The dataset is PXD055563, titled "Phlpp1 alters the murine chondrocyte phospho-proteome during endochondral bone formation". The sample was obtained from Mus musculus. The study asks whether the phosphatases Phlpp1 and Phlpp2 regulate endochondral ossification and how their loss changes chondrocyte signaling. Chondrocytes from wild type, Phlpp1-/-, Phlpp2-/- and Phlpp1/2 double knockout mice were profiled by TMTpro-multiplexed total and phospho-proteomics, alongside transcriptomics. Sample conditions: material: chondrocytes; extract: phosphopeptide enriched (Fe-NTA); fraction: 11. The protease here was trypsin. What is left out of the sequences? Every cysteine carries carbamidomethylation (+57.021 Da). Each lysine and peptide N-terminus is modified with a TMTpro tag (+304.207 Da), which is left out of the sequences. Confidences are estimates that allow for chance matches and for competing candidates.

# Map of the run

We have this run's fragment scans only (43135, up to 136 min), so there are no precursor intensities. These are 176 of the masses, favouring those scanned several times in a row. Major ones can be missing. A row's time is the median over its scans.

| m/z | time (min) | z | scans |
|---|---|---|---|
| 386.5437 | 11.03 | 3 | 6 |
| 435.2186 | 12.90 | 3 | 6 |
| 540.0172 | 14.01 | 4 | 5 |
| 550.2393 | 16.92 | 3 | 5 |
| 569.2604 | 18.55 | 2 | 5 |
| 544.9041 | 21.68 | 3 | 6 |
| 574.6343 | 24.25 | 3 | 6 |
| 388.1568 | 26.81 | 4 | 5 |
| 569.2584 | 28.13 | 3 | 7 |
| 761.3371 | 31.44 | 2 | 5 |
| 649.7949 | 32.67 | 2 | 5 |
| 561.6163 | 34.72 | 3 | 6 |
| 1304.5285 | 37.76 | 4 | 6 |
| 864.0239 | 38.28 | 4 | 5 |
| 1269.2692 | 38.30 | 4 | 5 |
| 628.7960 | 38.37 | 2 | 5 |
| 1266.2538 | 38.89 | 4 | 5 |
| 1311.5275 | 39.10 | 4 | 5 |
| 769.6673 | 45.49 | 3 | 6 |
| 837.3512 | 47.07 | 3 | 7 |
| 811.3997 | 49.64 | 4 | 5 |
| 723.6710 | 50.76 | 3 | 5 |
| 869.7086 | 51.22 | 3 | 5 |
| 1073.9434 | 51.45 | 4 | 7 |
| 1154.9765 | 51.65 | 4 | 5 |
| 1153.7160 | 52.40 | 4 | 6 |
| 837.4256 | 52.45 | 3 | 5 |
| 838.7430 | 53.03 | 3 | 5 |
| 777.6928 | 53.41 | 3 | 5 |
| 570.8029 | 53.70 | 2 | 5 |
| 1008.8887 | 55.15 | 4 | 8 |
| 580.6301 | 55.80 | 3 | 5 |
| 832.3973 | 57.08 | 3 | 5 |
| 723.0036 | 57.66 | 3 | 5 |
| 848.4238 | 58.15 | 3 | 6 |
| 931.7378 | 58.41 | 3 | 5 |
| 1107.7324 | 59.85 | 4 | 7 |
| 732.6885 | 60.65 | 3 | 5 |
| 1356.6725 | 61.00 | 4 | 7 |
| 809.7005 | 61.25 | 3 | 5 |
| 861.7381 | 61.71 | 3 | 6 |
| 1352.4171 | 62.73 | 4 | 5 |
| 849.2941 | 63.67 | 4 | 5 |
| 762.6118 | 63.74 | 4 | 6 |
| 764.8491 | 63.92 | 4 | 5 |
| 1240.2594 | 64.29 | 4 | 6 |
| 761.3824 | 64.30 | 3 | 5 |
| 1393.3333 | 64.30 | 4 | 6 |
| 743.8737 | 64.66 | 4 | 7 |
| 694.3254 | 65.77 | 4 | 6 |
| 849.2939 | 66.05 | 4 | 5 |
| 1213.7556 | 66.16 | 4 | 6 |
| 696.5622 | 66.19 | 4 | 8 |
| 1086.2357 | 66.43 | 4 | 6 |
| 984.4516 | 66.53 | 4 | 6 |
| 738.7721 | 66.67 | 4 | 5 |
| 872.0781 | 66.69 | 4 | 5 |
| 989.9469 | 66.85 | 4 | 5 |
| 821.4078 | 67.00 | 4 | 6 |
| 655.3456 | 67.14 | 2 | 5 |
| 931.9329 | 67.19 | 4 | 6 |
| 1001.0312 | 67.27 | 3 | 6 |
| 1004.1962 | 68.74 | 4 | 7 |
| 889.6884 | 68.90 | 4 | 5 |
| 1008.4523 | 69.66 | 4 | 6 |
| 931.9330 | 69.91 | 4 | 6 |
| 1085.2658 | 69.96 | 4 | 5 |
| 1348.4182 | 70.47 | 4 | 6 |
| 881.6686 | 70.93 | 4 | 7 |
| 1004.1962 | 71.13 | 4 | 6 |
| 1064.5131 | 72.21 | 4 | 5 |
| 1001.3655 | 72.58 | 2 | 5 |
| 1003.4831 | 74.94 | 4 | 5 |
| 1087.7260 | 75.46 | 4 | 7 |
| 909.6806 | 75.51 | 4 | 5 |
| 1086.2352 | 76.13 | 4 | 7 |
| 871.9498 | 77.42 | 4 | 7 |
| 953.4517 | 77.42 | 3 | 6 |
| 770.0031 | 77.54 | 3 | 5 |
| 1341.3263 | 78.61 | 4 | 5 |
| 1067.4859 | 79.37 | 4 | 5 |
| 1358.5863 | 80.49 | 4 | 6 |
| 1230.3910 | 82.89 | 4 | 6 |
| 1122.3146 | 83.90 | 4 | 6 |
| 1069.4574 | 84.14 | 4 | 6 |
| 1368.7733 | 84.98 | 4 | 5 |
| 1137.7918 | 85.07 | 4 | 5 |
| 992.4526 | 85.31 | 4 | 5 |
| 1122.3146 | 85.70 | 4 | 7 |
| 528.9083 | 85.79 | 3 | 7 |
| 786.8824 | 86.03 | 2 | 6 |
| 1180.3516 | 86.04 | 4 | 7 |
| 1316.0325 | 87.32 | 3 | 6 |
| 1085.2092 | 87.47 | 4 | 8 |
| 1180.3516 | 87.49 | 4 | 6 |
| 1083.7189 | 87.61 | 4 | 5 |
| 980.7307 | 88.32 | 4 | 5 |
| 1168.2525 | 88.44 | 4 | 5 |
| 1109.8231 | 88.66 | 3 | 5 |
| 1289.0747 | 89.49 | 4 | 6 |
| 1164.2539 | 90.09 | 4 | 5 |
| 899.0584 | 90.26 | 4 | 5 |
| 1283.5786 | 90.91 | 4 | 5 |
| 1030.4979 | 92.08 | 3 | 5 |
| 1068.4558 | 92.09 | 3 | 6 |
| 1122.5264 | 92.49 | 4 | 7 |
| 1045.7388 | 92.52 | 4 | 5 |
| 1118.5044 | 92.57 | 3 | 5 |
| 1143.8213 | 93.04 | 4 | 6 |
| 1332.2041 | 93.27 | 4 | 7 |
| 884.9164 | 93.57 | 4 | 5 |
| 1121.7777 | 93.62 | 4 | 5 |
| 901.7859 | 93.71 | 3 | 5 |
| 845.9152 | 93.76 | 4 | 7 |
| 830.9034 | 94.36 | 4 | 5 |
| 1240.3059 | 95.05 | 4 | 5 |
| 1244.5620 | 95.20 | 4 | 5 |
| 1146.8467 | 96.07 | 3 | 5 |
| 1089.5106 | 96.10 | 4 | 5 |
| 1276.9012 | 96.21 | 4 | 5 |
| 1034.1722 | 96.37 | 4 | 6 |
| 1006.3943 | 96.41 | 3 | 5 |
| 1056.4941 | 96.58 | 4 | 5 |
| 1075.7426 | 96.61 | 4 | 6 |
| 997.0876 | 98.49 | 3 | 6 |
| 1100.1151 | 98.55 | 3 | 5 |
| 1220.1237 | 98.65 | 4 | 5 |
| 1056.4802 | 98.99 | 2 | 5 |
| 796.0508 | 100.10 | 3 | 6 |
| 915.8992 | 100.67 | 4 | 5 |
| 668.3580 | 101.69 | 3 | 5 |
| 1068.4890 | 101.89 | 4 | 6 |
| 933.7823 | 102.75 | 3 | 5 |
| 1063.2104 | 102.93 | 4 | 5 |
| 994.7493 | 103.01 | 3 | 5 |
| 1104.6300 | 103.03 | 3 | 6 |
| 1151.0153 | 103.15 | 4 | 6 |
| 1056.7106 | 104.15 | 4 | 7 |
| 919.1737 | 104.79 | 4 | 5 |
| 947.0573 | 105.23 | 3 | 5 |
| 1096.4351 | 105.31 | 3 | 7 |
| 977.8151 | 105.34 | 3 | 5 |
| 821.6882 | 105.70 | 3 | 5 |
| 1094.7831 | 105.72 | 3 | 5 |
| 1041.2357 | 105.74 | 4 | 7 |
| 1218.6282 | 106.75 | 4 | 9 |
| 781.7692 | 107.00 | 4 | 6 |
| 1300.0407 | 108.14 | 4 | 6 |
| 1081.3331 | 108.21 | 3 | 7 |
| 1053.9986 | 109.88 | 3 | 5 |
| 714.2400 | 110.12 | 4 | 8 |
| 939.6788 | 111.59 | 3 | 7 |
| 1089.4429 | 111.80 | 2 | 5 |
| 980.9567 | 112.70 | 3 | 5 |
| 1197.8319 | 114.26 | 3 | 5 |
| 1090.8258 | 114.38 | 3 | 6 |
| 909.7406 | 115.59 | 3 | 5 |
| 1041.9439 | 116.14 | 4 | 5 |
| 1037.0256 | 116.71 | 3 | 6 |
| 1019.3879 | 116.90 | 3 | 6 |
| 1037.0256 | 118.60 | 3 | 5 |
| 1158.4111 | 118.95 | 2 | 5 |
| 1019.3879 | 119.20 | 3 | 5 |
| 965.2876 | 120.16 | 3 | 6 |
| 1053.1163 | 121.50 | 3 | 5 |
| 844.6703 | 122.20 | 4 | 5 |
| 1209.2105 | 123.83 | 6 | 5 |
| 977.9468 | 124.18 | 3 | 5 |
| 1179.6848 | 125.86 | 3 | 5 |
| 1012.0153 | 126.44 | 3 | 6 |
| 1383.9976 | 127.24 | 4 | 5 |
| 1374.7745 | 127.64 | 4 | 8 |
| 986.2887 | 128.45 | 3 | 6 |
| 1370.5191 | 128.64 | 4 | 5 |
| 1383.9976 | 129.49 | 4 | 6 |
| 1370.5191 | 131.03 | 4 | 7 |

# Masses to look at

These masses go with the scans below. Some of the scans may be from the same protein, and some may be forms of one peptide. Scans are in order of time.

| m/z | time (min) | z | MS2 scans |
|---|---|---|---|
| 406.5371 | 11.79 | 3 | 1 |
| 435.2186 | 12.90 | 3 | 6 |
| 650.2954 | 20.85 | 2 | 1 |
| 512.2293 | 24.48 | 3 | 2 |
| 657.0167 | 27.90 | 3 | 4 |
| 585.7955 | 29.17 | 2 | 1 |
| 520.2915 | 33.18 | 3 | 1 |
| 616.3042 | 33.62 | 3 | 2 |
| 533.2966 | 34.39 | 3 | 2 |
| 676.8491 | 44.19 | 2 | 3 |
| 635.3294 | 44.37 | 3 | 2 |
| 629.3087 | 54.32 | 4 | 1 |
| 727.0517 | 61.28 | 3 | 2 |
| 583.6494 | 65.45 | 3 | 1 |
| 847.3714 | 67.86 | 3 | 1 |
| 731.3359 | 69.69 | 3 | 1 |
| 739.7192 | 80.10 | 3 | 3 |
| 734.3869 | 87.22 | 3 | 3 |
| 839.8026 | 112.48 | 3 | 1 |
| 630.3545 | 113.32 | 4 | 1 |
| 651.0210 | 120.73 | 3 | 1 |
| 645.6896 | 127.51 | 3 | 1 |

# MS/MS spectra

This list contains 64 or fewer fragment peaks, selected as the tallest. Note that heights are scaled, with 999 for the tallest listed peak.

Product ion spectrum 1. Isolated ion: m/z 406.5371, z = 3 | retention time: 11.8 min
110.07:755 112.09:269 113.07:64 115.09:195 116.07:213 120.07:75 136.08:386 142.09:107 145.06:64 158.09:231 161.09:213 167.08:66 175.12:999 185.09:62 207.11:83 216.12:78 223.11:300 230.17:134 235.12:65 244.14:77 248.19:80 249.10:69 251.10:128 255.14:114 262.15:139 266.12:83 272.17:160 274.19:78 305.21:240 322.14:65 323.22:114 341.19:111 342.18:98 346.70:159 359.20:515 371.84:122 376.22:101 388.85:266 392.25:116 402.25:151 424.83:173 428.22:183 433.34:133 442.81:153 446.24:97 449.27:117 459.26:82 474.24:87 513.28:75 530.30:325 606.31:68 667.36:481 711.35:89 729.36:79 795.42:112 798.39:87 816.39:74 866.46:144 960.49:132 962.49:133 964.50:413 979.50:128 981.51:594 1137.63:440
Candidate peptides:
- SGSRS(ph)PSR, 85%
- SGS(ph)RSPSR, 10%
The peaks do not settle the modification site.
Source protein: Transformer-2 protein homolog alpha (Tra2a, Q6PFR5)
Interpreted peaks, assuming the first:
* 112.09 = imm R-NH3
* 158.09 = y1-NH3
* 175.12 = y1
* 244.14 = y2-H2O
* 262.15 = y2
* 305.21 = cleaved tag
* 341.19 = y3-H2O
* 342.18 = y3-NH3
* 346.70 = b4++
* 359.20 = y3
* 392.25 = b1
* 428.22 = y4-H3PO4
* 449.27 = b2

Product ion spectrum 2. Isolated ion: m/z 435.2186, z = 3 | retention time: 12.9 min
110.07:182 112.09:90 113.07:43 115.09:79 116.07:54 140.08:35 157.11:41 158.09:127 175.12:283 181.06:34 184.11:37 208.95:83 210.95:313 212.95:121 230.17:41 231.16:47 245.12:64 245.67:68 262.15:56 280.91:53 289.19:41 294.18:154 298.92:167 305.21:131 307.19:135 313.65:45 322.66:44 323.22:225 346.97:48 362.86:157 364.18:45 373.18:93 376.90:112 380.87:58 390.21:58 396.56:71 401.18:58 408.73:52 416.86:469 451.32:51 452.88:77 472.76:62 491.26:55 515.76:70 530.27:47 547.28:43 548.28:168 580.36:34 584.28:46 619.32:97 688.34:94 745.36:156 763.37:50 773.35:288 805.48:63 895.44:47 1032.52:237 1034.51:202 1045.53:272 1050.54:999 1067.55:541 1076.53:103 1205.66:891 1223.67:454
Candidate peptides:
- RGS(ph)AGTQSR, 99%
Source protein: Testis-expressed protein 9 (Tex9, Q9D845)
Interpreted peaks:
* 112.09 = imm R-NH3
* 157.11 = y1-H2O
* 158.09 = y1-NH3
* 175.12 = y1
* 231.16 = b1++
* 245.12 = y2-NH3
* 262.15 = y2
* 294.18 = b3-H3PO4++
* 305.21 = cleaved tag
* 373.18 = y3-NH3
* 390.21 = y3
* 408.73 = b6-H3PO4++
* 472.76 = b7-H3PO4++
* 491.26 = y4
* 530.27 = y5-H2O
* 548.28 = y5
* 619.32 = y6
* 688.34 = y7-H3PO4
* 745.36 = y8-H3PO4

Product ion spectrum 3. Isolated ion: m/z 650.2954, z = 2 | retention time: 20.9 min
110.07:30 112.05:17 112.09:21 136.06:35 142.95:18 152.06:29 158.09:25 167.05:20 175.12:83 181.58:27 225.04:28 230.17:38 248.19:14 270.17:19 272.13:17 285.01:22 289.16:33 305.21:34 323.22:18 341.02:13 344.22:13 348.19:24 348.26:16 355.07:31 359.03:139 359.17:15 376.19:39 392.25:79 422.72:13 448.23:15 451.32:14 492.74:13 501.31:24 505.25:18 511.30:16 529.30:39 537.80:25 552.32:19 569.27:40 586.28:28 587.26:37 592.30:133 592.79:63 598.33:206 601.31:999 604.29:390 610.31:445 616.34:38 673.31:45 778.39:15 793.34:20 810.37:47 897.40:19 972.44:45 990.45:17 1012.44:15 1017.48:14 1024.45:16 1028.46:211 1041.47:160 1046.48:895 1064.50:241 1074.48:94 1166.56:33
Candidate peptides:
- SHS(ph)PMSNR, 99%
Source protein: Transformer-2 protein homolog alpha (Tra2a, Q6PFR5)
Interpreted peaks:
* 110.07 = imm H
* 112.09 = imm R-NH3
* 158.09 = y1-NH3
* 175.12 = y1
* 272.13 = y2-NH3
* 289.16 = y2
* 305.21 = cleaved tag
* 348.19 = b4-H3PO4++
* 359.17 = y3-NH3
* 376.19 = y3
* 392.25 = b1
* 501.31 = a2
* 511.30 = b2-H2O
* 529.30 = b2
* 586.28 = y5-H2O
* 587.26 = y5-NH3
* 598.33 = b3-H3PO4
* 601.31 = p-H3PO4++
* 604.29 = y5
* 673.31 = y6-H3PO4
* 810.37 = y7-H3PO4

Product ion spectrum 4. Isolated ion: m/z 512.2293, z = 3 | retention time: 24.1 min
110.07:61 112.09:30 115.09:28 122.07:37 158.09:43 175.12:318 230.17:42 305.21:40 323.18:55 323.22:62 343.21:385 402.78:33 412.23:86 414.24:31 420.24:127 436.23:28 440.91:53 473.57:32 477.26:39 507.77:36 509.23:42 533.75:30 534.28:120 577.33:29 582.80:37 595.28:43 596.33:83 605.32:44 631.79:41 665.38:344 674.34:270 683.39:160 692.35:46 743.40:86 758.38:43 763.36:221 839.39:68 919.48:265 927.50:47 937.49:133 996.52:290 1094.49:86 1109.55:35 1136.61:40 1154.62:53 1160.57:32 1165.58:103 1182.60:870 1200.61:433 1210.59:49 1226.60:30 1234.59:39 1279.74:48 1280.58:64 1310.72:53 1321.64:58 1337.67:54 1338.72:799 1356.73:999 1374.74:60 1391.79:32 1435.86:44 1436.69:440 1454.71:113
Candidate peptides:
- DGGAS(ph)PRS(ph)PAR, 99%
Source protein: Histone RNA hairpin-binding protein (Slbp, P97440)
Interpreted peaks:
* 112.09 = imm R-NH3
* 158.09 = y1-NH3
* 175.12 = y1
* 305.21 = cleaved tag
* 343.21 = y3
* 412.23 = y4-H3PO4
* 420.24 = b1
* 477.26 = b2
* 509.23 = y10-H3PO4++
* 534.28 = b3
* 577.33 = a4
* 605.32 = b4
* 631.79 = b10-H3PO4++
* 665.38 = y6-H3PO4
* 674.34 = b5-H3PO4
* 763.36 = y6
* 927.50 = b7-H3PO4
* 1094.49 = b8-H3PO4

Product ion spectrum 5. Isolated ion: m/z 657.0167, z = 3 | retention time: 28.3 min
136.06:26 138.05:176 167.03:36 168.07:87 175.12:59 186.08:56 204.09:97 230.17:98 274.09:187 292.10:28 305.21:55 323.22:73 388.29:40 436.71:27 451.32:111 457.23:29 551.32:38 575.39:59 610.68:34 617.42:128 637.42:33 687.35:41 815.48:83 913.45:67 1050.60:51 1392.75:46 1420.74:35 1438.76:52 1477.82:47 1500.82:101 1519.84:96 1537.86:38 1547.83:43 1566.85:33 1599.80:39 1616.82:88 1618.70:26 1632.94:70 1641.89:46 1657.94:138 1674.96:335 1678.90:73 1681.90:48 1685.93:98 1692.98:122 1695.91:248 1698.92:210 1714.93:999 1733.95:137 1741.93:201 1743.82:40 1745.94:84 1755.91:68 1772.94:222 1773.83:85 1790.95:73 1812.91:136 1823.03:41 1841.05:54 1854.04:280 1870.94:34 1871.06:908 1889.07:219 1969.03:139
Candidate peptides:
- RRES(ph)ASSSSSVK, 40%
- RRESASSSS(ph)SVK, 15%
- RRESASS(ph)SSSVK, 10%
- RRESASSS(ph)SSVK, 10%
The peaks do not settle the modification site.
Source protein: DNA methyltransferase 1-associated protein 1 (Dmap1, Q9JI44), if the peptide is right
Interpreted peaks, assuming the first:
* 305.21 = cleaved tag
* 451.32 = y1
* 457.23 = b4++
* 617.42 = b2
* 637.42 = y3
* 815.48 = b4-H3PO4
* 1420.74 = b11-H3PO4
* 1969.03 = p

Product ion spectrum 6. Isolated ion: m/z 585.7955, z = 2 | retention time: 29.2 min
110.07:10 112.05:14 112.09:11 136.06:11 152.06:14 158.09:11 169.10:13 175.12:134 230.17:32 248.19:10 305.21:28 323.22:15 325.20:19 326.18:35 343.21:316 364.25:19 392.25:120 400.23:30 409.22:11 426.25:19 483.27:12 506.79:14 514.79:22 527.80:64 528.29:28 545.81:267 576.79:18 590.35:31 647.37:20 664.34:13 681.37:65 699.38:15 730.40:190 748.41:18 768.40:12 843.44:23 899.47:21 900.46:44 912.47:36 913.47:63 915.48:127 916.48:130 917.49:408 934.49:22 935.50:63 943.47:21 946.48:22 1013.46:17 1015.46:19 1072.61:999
Candidate peptides:
- SPTGT(ph)PAR, 99%
Source protein: Transformer-2 protein homolog alpha (Tra2a, Q6PFR5)
Interpreted peaks:
* 112.09 = imm R-NH3
* 158.09 = y1-NH3
* 175.12 = y1
* 305.21 = cleaved tag
* 325.20 = y3-H2O
* 326.18 = y3-NH3
* 343.21 = y3
* 364.25 = a1
* 392.25 = b1
* 426.25 = y4-H3PO4
* 483.27 = y5-H3PO4
* 576.79 = p-H2O++
* 590.35 = b3
* 647.37 = b4
* 681.37 = y7-H3PO4
* 730.40 = b5-H3PO4

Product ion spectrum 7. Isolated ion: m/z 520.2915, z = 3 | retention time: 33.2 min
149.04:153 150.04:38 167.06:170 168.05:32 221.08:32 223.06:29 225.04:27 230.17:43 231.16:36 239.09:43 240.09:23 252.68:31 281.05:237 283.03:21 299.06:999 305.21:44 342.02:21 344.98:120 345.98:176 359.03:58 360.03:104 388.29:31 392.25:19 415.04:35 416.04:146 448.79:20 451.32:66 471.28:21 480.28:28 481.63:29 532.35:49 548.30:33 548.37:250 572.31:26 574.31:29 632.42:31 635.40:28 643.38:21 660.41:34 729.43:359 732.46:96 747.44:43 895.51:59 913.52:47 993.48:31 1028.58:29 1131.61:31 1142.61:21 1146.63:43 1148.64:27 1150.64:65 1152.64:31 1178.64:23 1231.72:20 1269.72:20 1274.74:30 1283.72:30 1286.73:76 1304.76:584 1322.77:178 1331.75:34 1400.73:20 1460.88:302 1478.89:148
Candidate peptides:
- RAQS(ph)PSPK, 98%
Source protein: MKIAA3013 protein (Scaf11, Q6ZPE9)
Interpreted peaks:
* 231.16 = b1++
* 305.21 = cleaved tag
* 451.32 = y1
* 532.35 = b2
* 548.37 = y2
* 632.42 = a3
* 635.40 = y3
* 660.41 = b3
* 729.43 = b4-H3PO4
* 732.46 = y4
* 913.52 = b6-H3PO4
* 993.48 = b6-H2O

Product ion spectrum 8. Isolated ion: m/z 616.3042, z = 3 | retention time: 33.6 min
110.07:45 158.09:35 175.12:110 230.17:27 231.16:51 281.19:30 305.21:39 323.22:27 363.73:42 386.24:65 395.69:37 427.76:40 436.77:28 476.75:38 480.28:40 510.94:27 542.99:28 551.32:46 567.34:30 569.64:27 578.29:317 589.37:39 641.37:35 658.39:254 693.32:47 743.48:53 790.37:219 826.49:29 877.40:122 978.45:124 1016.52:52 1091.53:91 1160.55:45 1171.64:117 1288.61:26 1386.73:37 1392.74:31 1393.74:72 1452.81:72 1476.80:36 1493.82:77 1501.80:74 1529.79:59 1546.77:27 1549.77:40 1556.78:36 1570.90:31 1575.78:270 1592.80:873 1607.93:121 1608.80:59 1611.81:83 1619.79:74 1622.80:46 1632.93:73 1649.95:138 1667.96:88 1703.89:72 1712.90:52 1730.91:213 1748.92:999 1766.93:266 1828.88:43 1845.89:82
Candidate peptides:
- RQS(ph)LTSPDSQSTR, 99%
Source protein: HECT-type E3 ubiquitin transferase (Herc1, E9PZP8)
Interpreted peaks:
* 158.09 = y1-NH3
* 175.12 = y1
* 231.16 = b1++
* 305.21 = cleaved tag
* 386.24 = b4-H3PO4++
* 395.69 = y7++
* 436.77 = b5-H3PO4++
* 476.75 = b5-H2O++
* 480.28 = b6-H3PO4++
* 578.29 = y5
* 589.37 = b2
* 658.39 = b3-H3PO4
* 693.32 = y6
* 790.37 = y7
* 877.40 = y8
* 978.45 = y9
* 1091.53 = y10
* 1160.55 = y11-H3PO4
* 1171.64 = b8-H3PO4
* 1288.61 = y12-H3PO4
* 1386.73 = b10-H3PO4

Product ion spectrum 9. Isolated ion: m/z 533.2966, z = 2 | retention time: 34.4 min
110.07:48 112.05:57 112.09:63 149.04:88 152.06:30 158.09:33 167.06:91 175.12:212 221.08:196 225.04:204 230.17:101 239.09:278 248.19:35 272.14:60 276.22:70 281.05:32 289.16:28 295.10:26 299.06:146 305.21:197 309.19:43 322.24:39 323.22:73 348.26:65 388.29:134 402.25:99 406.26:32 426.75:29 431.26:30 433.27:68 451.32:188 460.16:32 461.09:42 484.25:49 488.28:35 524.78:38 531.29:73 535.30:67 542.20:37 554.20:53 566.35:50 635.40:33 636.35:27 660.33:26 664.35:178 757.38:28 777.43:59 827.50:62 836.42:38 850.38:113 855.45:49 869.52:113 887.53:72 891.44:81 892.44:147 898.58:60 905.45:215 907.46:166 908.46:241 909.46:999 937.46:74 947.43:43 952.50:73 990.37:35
Candidate peptides:
- TETTPGR, 90%
Source protein: Uncharacterized protein (Gm10518, Q3V0X8)
Interpreted peaks:
* 112.09 = imm R-NH3
* 158.09 = y1-NH3
* 175.12 = y1
* 305.21 = cleaved tag
* 406.26 = b1
* 524.78 = p-NH3++
* 531.29 = y5
* 535.30 = b2
* 636.35 = b3
* 660.33 = y6

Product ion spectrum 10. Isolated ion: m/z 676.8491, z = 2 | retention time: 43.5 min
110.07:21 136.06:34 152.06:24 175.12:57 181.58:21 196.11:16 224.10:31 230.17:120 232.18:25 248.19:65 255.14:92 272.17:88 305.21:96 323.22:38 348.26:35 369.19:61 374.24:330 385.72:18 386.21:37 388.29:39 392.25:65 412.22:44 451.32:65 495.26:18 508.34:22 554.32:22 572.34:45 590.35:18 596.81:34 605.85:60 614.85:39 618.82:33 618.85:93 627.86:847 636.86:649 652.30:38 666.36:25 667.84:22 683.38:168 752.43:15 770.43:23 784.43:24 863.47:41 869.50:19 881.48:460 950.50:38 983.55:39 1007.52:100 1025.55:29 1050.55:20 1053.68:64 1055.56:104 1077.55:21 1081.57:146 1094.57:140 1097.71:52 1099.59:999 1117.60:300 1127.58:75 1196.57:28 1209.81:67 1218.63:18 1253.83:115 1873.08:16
Candidate peptides:
- S(ph)PTPTVNPR, 99%
Source protein: HMG box transcription factor BBX (Bbx, Q8VBW5)
Interpreted peaks:
* 175.12 = y1
* 255.14 = y2-NH3
* 272.17 = y2
* 305.21 = cleaved tag
* 369.19 = y3-NH3
* 386.21 = y3
* 412.22 = PTVN internal
* 572.34 = b3-H3PO4
* 627.86 = p-H3PO4++
* 652.30 = b3-H2O
* 666.36 = y6-NH3
* 667.84 = p-H2O++
* 683.38 = y6
* 770.43 = b5-H3PO4
* 784.43 = y7
* 863.47 = y8-H2O
* 869.50 = b6-H3PO4
* 881.48 = y8
* 983.55 = b7-H3PO4

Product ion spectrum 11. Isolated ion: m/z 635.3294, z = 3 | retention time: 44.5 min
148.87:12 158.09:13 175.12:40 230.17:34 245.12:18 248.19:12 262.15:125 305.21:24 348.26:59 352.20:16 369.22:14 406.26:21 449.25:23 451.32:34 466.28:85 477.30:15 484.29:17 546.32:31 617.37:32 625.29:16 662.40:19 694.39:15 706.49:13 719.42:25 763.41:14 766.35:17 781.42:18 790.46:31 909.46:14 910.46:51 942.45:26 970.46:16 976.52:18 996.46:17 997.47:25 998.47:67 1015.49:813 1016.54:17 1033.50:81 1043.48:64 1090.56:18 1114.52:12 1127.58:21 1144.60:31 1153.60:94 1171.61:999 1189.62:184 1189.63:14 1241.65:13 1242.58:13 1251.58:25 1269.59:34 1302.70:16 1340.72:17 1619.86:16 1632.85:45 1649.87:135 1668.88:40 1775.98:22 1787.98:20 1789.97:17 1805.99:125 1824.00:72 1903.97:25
Candidate peptides:
- RSS(ph)VNGEAGPVPPPR, 55%
- RS(ph)SVNGEAGPVPPPR, 40%
The peaks do not settle the modification site.
Source protein: EH domain-binding protein 1-like protein 1 (Ehbp1l1, Q99MS7)
Interpreted peaks, assuming the first:
* 158.09 = y1-NH3
* 175.12 = y1
* 305.21 = cleaved tag
* 352.20 = y3-NH3
* 369.22 = y3
* 449.25 = y4-NH3
* 466.28 = y4
* 617.37 = b3-H3PO4
* 662.40 = y6
* 719.42 = y7
* 790.46 = y8
* 976.52 = y10
* 1016.54 = b7-H3PO4
* 1090.56 = y11
* 1114.52 = b7
* 1144.60 = b9-H3PO4
* 1171.61 = y12-H2O
* 1189.63 = y12
* 1241.65 = b10-H3PO4
* 1242.58 = b9
* 1340.72 = b11-H3PO4
* 1903.97 = p

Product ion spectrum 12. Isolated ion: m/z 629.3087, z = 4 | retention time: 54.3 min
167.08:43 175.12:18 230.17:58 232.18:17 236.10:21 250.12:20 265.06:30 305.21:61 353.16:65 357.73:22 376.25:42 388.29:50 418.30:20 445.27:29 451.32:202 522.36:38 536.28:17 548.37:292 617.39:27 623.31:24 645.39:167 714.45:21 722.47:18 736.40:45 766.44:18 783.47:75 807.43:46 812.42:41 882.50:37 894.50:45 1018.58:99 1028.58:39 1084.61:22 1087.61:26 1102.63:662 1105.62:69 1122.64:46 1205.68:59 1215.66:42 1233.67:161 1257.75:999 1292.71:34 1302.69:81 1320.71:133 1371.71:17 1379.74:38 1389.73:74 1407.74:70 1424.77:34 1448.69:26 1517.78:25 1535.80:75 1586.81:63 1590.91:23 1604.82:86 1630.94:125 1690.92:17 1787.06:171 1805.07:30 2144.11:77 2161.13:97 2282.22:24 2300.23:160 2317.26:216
Candidate peptides:
- RETVVESQSSQS(ph)PS(ph)PK, 98%
Source protein: MKIAA3013 protein (Scaf11, Q6ZPE9)
Interpreted peaks:
* 305.21 = cleaved tag
* 357.73 = y4-H3PO4++
* 445.27 = b5++
* 451.32 = y1
* 548.37 = y2
* 617.39 = y3-H3PO4
* 714.45 = y4-H3PO4
* 812.42 = y4
* 1018.58 = b6
* 1087.61 = b7-H2O
* 1105.62 = b7
* 1205.68 = a8
* 1215.66 = b8-H2O
* 1233.67 = b8
* 1292.71 = a9
* 1302.69 = b9-H2O
* 1320.71 = b9
* 1379.74 = a10
* 1389.73 = b10-H2O
* 1407.74 = b10
* 1517.78 = b11-H2O
* 1535.80 = b11
* 1604.82 = b12-H3PO4

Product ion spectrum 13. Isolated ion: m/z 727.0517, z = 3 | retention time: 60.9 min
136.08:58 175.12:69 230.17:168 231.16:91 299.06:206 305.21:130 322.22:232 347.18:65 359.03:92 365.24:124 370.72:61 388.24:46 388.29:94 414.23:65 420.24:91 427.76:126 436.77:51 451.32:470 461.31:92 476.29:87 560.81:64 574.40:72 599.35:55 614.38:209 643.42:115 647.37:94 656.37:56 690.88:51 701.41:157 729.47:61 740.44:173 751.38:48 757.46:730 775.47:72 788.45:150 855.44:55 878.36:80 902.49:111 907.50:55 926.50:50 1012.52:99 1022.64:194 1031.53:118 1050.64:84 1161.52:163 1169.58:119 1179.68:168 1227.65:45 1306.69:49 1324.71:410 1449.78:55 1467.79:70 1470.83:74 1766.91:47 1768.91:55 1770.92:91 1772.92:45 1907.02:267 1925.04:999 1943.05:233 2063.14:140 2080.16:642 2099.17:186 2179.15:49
Candidate peptides:
- RLS(ph)NPPVENSSYK, 99%
Source protein: MORC family CW-type zinc finger protein 3 (Morc3, F7BJB9)
Interpreted peaks:
* 136.08 = imm Y
* 231.16 = b1++
* 305.21 = cleaved tag
* 322.22 = b3-H3PO4++
* 427.76 = b5-H3PO4++
* 451.32 = y1
* 461.31 = b1
* 476.29 = b6-H3PO4++
* 574.40 = b2
* 614.38 = y2
* 643.42 = b3-H3PO4
* 647.37 = b9-H3PO4++
* 690.88 = b10-H3PO4++
* 701.41 = y3
* 757.46 = b4-H3PO4
* 788.45 = y4
* 855.44 = b4
* 902.49 = y5
* 1031.53 = y6
* 1050.64 = b7-H3PO4
* 1179.68 = b8-H3PO4
* 1227.65 = y8
* 1306.69 = y9-H2O
* 1324.71 = y9
* 1467.79 = b11-H3PO4

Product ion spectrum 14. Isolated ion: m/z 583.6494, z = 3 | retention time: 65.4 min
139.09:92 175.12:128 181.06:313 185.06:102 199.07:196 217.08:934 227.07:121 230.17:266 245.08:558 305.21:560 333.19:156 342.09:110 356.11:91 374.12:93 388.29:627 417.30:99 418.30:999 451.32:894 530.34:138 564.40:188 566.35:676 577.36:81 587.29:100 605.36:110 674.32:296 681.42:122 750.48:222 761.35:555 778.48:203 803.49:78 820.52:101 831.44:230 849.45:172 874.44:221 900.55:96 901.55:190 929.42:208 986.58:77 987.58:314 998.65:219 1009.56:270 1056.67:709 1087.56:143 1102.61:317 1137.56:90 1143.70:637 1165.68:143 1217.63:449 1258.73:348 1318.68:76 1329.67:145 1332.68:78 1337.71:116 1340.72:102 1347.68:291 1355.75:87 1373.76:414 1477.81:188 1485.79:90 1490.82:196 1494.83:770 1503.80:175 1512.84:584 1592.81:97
Candidate peptides:
- RS(ph)WDQQIK, 90%
Source protein: Histone RNA hairpin-binding protein (Slbp, P97440)
Interpreted peaks:
* 305.21 = cleaved tag
* 451.32 = y1
* 530.34 = b2-H3PO4
* 564.40 = y2
* 803.49 = y4-NH3
* 820.52 = y4
* 831.44 = b4-H3PO4
* 929.42 = b4
* 1087.56 = b6-H3PO4

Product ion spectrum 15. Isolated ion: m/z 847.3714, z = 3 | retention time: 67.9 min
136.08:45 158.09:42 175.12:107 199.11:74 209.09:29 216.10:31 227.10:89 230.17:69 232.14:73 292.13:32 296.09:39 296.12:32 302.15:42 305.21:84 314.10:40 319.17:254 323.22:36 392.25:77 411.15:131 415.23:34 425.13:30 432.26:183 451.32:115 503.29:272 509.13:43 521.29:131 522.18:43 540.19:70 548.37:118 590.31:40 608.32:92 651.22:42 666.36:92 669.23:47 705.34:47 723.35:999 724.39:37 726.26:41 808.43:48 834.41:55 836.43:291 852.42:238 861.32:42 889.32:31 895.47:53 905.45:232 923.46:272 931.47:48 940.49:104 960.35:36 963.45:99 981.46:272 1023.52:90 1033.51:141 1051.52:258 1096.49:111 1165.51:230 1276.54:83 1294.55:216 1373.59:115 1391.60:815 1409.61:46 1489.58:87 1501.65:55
Candidate peptides:
- SESDLSQPES(ph)DEEGYALSGR, 99%
Source protein: HECT-type E3 ubiquitin transferase (Herc1, E9PZP8)
Interpreted peaks:
* 136.08 = imm Y
* 158.09 = y1-NH3
* 175.12 = y1
* 199.11 = PE-CO internal
* 209.09 = PE-H2O internal
* 216.10 = SQ internal
* 227.10 = PE internal
* 232.14 = y2
* 292.13 = GYA internal
* 302.15 = y3-NH3
* 305.21 = cleaved tag
* 319.17 = y3
* 392.25 = b1
* 415.23 = y4-NH3
* 432.26 = y4
* 503.29 = y5
* 509.13 = PES(ph)D internal
* 521.29 = b2
* 590.31 = b3-H2O
* 608.32 = b3
* 666.36 = y6
* 705.34 = b4-H2O
* 723.35 = b4
* 808.43 = a5
* 834.41 = y8-H2O
* 836.43 = b5
* 852.42 = y8
* 895.47 = a6
* 905.45 = b6-H2O
* 923.46 = b6
* 963.45 = y9-H2O
* 981.46 = y9
* 1023.52 = a7
* 1033.51 = b7-H2O
* 1051.52 = b7
* 1096.49 = y10
* 1165.51 = y11-H3PO4
* 1294.55 = y12-H3PO4
* 1391.60 = y13-H3PO4
* 1489.58 = y13

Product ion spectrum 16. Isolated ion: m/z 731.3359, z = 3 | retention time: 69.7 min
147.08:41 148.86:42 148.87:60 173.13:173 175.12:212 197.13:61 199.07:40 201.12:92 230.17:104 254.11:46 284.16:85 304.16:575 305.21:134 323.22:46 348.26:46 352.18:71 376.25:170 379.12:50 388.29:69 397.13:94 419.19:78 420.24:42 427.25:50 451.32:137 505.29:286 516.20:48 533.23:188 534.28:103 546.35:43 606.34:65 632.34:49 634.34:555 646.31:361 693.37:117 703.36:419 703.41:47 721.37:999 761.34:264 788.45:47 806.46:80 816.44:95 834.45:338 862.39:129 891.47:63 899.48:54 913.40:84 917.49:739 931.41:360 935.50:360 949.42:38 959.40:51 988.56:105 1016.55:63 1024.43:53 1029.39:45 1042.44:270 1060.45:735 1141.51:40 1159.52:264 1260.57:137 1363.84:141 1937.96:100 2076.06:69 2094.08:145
Candidate peptides:
- AEESLTVES(ph)TDLNDER, 98%
Source protein: MKIAA3013 protein (Scaf11, Q6ZPE9)
Interpreted peaks:
* 173.13 = SL-CO internal
* 175.12 = y1
* 201.12 = SL internal
* 304.16 = y2
* 305.21 = cleaved tag
* 348.26 = a1
* 376.25 = b1
* 419.19 = y3
* 505.29 = b2
* 516.20 = y4-NH3
* 533.23 = y4
* 606.34 = a3
* 634.34 = b3
* 646.31 = y5
* 693.37 = a4
* 703.36 = b4-H2O
* 721.37 = b4
* 761.34 = y6
* 806.46 = a5
* 816.44 = b5-H2O
* 834.45 = b5
* 862.39 = y7
* 917.49 = b6-H2O
* 931.41 = y8-H3PO4
* 935.50 = b6
* 1016.55 = b7-H2O
* 1029.39 = y8
* 1060.45 = y9-H3PO4
* 1159.52 = y10-H3PO4
* 1260.57 = y11-H3PO4

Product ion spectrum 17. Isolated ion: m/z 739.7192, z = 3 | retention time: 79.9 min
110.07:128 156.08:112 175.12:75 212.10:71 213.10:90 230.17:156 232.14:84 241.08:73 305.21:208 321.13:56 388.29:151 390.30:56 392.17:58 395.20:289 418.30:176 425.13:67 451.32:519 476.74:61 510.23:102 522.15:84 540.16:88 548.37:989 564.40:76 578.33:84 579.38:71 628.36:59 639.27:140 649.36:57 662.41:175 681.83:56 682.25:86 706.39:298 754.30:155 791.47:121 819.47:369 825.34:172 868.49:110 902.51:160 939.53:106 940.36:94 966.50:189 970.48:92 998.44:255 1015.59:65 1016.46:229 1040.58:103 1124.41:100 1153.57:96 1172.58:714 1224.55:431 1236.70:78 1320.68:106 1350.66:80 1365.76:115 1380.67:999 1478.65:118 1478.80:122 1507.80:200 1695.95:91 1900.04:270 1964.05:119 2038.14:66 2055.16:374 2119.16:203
Candidate peptides:
- LCAGIM(ox)ITAS(ph)HNPK, 95%
Source protein: Phosphopentomutase (Pgm2, Q7TSV4)
Interpreted peaks:
* 110.07 = imm H
* 305.21 = cleaved tag
* 390.30 = a1
* 418.30 = b1
* 451.32 = y1
* 548.37 = y2
* 578.33 = b2
* 649.36 = b3
* 662.41 = y3
* 706.39 = b4
* 791.47 = a5
* 819.47 = b5
* 868.49 = y5-H3PO4
* 902.51 = b6-CH4SO
* 939.53 = y6-H3PO4
* 966.50 = b6
* 1015.59 = b7-CH4SO
* 1040.58 = y7-H3PO4
* 1320.68 = b10-H3PO4
* 1380.67 = y9-H2O

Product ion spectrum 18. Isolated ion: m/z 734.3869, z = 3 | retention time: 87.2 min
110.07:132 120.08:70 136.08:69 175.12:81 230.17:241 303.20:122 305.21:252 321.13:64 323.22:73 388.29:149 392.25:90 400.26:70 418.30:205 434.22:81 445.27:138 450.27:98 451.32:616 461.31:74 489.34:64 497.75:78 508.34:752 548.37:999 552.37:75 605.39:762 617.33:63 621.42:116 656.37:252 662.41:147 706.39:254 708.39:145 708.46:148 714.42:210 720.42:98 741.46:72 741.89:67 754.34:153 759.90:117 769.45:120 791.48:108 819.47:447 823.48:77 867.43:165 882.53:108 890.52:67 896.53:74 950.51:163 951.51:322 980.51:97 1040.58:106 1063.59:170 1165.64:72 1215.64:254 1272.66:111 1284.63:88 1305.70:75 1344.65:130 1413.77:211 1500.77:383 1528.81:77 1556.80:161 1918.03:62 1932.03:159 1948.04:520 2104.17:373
Against scan 17, this peptide measures about 16.00 Da lighter. The peaks in common include scan 17's b1, b4, b5, y1, y2 and y3. Shifted by that mass: scan 17's b6 to 950.51.
Candidate peptides:
- LCAGIMITAS(ph)HNPK, 90%
- LCAGIMIT(ph)ASHNPK, 10%
The peaks do not settle the modification site.
Source protein: Phosphopentomutase (Pgm2, Q7TSV4)
Interpreted peaks, assuming the first:
* 110.07 = imm H
* 305.21 = cleaved tag
* 418.30 = b1
* 451.32 = y1
* 548.37 = y2
* 662.41 = y3
* 706.39 = b4
* 791.48 = a5
* 819.47 = b5
* 950.51 = b6
* 1040.58 = y7-H3PO4
* 1063.59 = b7

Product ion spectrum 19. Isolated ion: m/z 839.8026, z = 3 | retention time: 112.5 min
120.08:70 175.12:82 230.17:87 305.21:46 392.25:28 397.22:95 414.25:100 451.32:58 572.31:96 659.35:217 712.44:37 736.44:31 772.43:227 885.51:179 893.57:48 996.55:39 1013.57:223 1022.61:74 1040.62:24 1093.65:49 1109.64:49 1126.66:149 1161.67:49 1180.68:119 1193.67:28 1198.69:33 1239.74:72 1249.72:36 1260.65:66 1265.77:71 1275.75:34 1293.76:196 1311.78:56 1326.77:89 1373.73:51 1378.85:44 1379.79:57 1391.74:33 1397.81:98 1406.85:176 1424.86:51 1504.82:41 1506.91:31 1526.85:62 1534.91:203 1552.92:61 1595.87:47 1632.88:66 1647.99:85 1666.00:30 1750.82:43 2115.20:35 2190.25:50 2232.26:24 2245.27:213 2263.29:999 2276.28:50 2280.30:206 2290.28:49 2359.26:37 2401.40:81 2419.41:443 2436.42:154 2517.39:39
Candidate peptides:
- SKS(ph)EASLLQLLSGTPAAR, 98%
Source protein: Pleckstrin homology domain-containing family G member 5 (Plekhg5, Q66T02)
Interpreted peaks:
* 175.12 = y1
* 305.21 = cleaved tag
* 392.25 = b1
* 397.22 = y4-NH3
* 414.25 = y4
* 572.31 = y6
* 659.35 = y7
* 772.43 = y8
* 885.51 = y9
* 893.57 = b3-H3PO4
* 996.55 = y10-NH3
* 1013.57 = y10
* 1022.61 = b4-H3PO4
* 1093.65 = b5-H3PO4
* 1109.64 = y11-NH3
* 1126.66 = y11
* 1180.68 = b6-H3PO4
* 1239.74 = y12
* 1260.65 = b6-H2O
* 1293.76 = b7-H3PO4
* 1326.77 = y13
* 1373.73 = b7-H2O
* 1379.79 = y14-H2O
* 1391.74 = b7
* 1397.81 = y14
* 1406.85 = b8-H3PO4
* 1504.82 = b8
* 1526.85 = y15
* 1534.91 = b9-H3PO4
* 1595.87 = y16-H3PO4
* 1632.88 = b9
* 1647.99 = b10-H3PO4
* 2517.39 = p

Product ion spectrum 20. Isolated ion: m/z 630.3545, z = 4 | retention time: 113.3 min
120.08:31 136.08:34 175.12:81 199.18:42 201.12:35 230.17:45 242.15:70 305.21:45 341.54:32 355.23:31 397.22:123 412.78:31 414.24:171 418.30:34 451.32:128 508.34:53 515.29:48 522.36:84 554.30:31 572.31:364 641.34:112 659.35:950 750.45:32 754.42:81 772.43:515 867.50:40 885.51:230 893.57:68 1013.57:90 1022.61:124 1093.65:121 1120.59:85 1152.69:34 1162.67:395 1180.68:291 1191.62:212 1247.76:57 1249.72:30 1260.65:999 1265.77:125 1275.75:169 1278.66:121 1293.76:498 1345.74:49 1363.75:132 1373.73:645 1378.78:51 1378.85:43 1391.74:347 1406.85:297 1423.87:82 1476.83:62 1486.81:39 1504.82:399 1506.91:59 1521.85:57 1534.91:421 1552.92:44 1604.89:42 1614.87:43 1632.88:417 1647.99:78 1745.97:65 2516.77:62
Candidate peptides:
- SKS(ph)EASLLQLLSGTPAAR isolated at M+1, 95%
Source protein: Pleckstrin homology domain-containing family G member 5 (Plekhg5, Q66T02)
Interpreted peaks:
* 175.12 = y1
* 201.12 = SL internal
* 242.15 = LQ internal
* 305.21 = cleaved tag
* 355.23 = LLQ internal
* 397.22 = y4-NH3
* 412.78 = b2++
* 414.24 = y4
* 515.29 = y5
* 554.30 = y6-H2O
* 572.31 = y6
* 641.34 = y7-H2O
* 659.35 = y7
* 754.42 = y8-H2O
* 772.43 = y8
* 867.50 = y9-H2O
* 885.51 = y9
* 893.57 = b3-H3PO4
* 1013.57 = y10
* 1022.61 = b4-H3PO4
* 1093.65 = b5-H3PO4
* 1120.59 = b4
* 1180.68 = b6-H3PO4
* 1191.62 = b5
* 1260.65 = b6-H2O
* 1278.66 = b6
* 1293.76 = b7-H3PO4
* 1363.75 = a7
* 1373.73 = b7-H2O
* 1391.74 = b7
* 1406.85 = b8-H3PO4
* 1476.83 = a8
* 1486.81 = b8-H2O
* 1504.82 = b8
* 1534.91 = b9-H3PO4
* 1604.89 = a9
* 1614.87 = b9-H2O
* 1632.88 = b9
* 1647.99 = b10-H3PO4
* 1745.97 = b10

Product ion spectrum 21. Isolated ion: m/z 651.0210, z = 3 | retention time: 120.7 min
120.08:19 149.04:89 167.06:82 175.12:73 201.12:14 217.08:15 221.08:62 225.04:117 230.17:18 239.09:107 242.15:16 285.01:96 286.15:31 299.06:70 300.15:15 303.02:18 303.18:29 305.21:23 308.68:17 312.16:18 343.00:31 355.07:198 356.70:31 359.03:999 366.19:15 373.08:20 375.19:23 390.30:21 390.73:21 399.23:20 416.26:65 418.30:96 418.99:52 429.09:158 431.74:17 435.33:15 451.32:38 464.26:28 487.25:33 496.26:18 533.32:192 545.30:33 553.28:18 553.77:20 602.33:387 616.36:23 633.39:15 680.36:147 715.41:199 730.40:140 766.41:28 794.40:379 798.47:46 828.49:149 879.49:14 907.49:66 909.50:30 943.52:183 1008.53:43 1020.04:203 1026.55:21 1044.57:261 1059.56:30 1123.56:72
Candidate peptides:
- IDM(ox)NLTDLLGELQR, 99%
Source protein: Protein transport protein Sec23A (Sec23a, Q01405) (or a close relative)
Interpreted peaks:
* 175.12 = y1
* 217.08 = TD internal
* 242.15 = LQ internal
* 286.15 = y2-NH3
* 300.15 = LGE internal
* 303.18 = y2
* 305.21 = cleaved tag
* 390.30 = a1
* 399.23 = y3-NH3
* 416.26 = y3
* 418.30 = b1
* 533.32 = b2
* 545.30 = y4
* 602.33 = y5
* 616.36 = b3-CH4SO
* 680.36 = b3
* 715.41 = y6
* 730.40 = b4-CH4SO
* 766.41 = a4
* 794.40 = b4
* 828.49 = y7
* 879.49 = a5
* 907.49 = b5
* 943.52 = y8
* 1008.53 = b6
* 1026.55 = y9-H2O
* 1044.57 = y9
* 1059.56 = b7-CH4SO
* 1123.56 = b7

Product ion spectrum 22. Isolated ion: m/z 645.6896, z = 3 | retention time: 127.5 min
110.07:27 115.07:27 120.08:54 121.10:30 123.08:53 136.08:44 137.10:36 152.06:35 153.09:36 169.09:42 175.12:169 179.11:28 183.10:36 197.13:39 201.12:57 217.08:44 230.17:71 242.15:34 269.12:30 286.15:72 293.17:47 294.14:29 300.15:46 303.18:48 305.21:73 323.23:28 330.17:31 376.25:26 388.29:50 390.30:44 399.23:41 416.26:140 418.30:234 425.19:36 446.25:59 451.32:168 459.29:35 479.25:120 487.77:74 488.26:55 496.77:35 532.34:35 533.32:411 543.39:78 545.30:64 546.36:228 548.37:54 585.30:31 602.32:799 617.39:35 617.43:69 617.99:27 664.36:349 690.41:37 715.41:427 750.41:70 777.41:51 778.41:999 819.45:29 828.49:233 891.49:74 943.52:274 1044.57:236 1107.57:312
Against scan 21, the neutral mass is about 15.99 Da lighter. Shared peaks include that scan's y2, y3, y4, y5, y6, y7, y8 and y9. Shifted by that mass: scan 21's b3 to 664.36, b4 to 778.41, b5 to 891.49, b7 to 1107.57.
Candidate peptides:
- IDMNLTDLLGELQR, 99%
Source protein: Protein transport protein Sec23A (Sec23a, Q01405) (or a close relative)
Interpreted peaks:
* 175.12 = y1
* 217.08 = TD internal
* 242.15 = LQ internal
* 286.15 = y2-NH3
* 300.15 = LGE internal
* 303.18 = y2
* 305.21 = cleaved tag
* 330.17 = LTD internal
* 390.30 = a1
* 399.23 = y3-NH3
* 416.26 = y3
* 418.30 = b1
* 533.32 = b2
* 545.30 = y4
* 585.30 = y5-NH3
* 602.32 = y5
* 664.36 = b3
* 715.41 = y6
* 750.41 = a4
* 778.41 = b4
* 828.49 = y7
* 891.49 = b5
* 943.52 = y8
* 1044.57 = y9
* 1107.57 = b7

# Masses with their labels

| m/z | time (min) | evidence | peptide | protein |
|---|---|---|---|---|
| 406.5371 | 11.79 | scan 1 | SGSRS(ph)PSR (site uncertain) | Tra2a |
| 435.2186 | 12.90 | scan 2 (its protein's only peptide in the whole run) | RGS(ph)AGTQSR | Tex9 (rests on one peptide) |
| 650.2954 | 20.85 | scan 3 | SHS(ph)PMSNR | Tra2a |
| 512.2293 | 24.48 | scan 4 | DGGAS(ph)PRS(ph)PAR | Slbp |
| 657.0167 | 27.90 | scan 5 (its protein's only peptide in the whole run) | RRES(ph)ASSSSSVK (only a guess) | Dmap1, if the peptide is right (rests on one peptide) |
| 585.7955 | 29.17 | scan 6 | SPTGT(ph)PAR | Tra2a |
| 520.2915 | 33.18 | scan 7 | RAQS(ph)PSPK | Scaf11 |
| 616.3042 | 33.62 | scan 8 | RQS(ph)LTSPDSQSTR | Herc1 |
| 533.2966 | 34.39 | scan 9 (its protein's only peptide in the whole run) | TETTPGR | Uncharacterized protein (Q3V0X8) (rests on one peptide) |
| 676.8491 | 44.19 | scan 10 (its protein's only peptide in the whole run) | S(ph)PTPTVNPR | Bbx (rests on one peptide) |
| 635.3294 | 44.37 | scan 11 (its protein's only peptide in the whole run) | RSS(ph)VNGEAGPVPPPR (site uncertain) | Ehbp1l1 (rests on one peptide) |
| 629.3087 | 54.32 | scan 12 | RETVVESQSSQS(ph)PS(ph)PK | Scaf11 |
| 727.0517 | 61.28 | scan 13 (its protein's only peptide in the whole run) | RLS(ph)NPPVENSSYK | Morc3 (rests on one peptide) |
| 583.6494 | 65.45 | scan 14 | RS(ph)WDQQIK | Slbp |
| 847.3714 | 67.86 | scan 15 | SESDLSQPES(ph)DEEGYALSGR | Herc1 |
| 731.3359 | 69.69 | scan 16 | AEESLTVES(ph)TDLNDER | Scaf11 |
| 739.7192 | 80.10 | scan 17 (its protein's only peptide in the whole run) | LCAGIM(ox)ITAS(ph)HNPK | Pgm2 (rests on one peptide) |
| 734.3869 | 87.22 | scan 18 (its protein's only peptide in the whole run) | LCAGIMITAS(ph)HNPK (site uncertain) | Pgm2 (rests on one peptide) |
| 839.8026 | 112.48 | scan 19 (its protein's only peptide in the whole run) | SKS(ph)EASLLQLLSGTPAAR | Plekhg5 (rests on one peptide) |
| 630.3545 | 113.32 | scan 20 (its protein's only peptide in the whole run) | SKS(ph)EASLLQLLSGTPAAR isolated at M+1 | Plekhg5 (rests on one peptide) |
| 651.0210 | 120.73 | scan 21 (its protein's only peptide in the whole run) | IDM(ox)NLTDLLGELQR | Sec23a (or a close relative) (rests on one peptide) |
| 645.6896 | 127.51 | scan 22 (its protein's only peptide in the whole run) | IDMNLTDLLGELQR | Sec23a (or a close relative) (rests on one peptide) |

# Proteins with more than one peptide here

- Scans 1, 3 and 6: 3 peptides of Transformer-2 protein homolog alpha (Tra2a, Q6PFR5). These scans cover residues 20-27, 34-41 and 96-103 of its 281 residues.
- Scans 4 and 14: 2 peptides of Histone RNA hairpin-binding protein (Slbp, P97440). These scans cover residues 16-26 and 181-188 of its 275 residues.
- Scans 7, 12 and 16: 3 peptides of MKIAA3013 protein (Scaf11, Q6ZPE9). These scans cover residues 596-611 and 865-888 of its 1461 residues.
- Scans 8 and 15: 2 peptides of HECT-type E3 ubiquitin transferase (Herc1, E9PZP8). These scans cover residues 1512-1531 and 2716-2728 of its 4859 residues.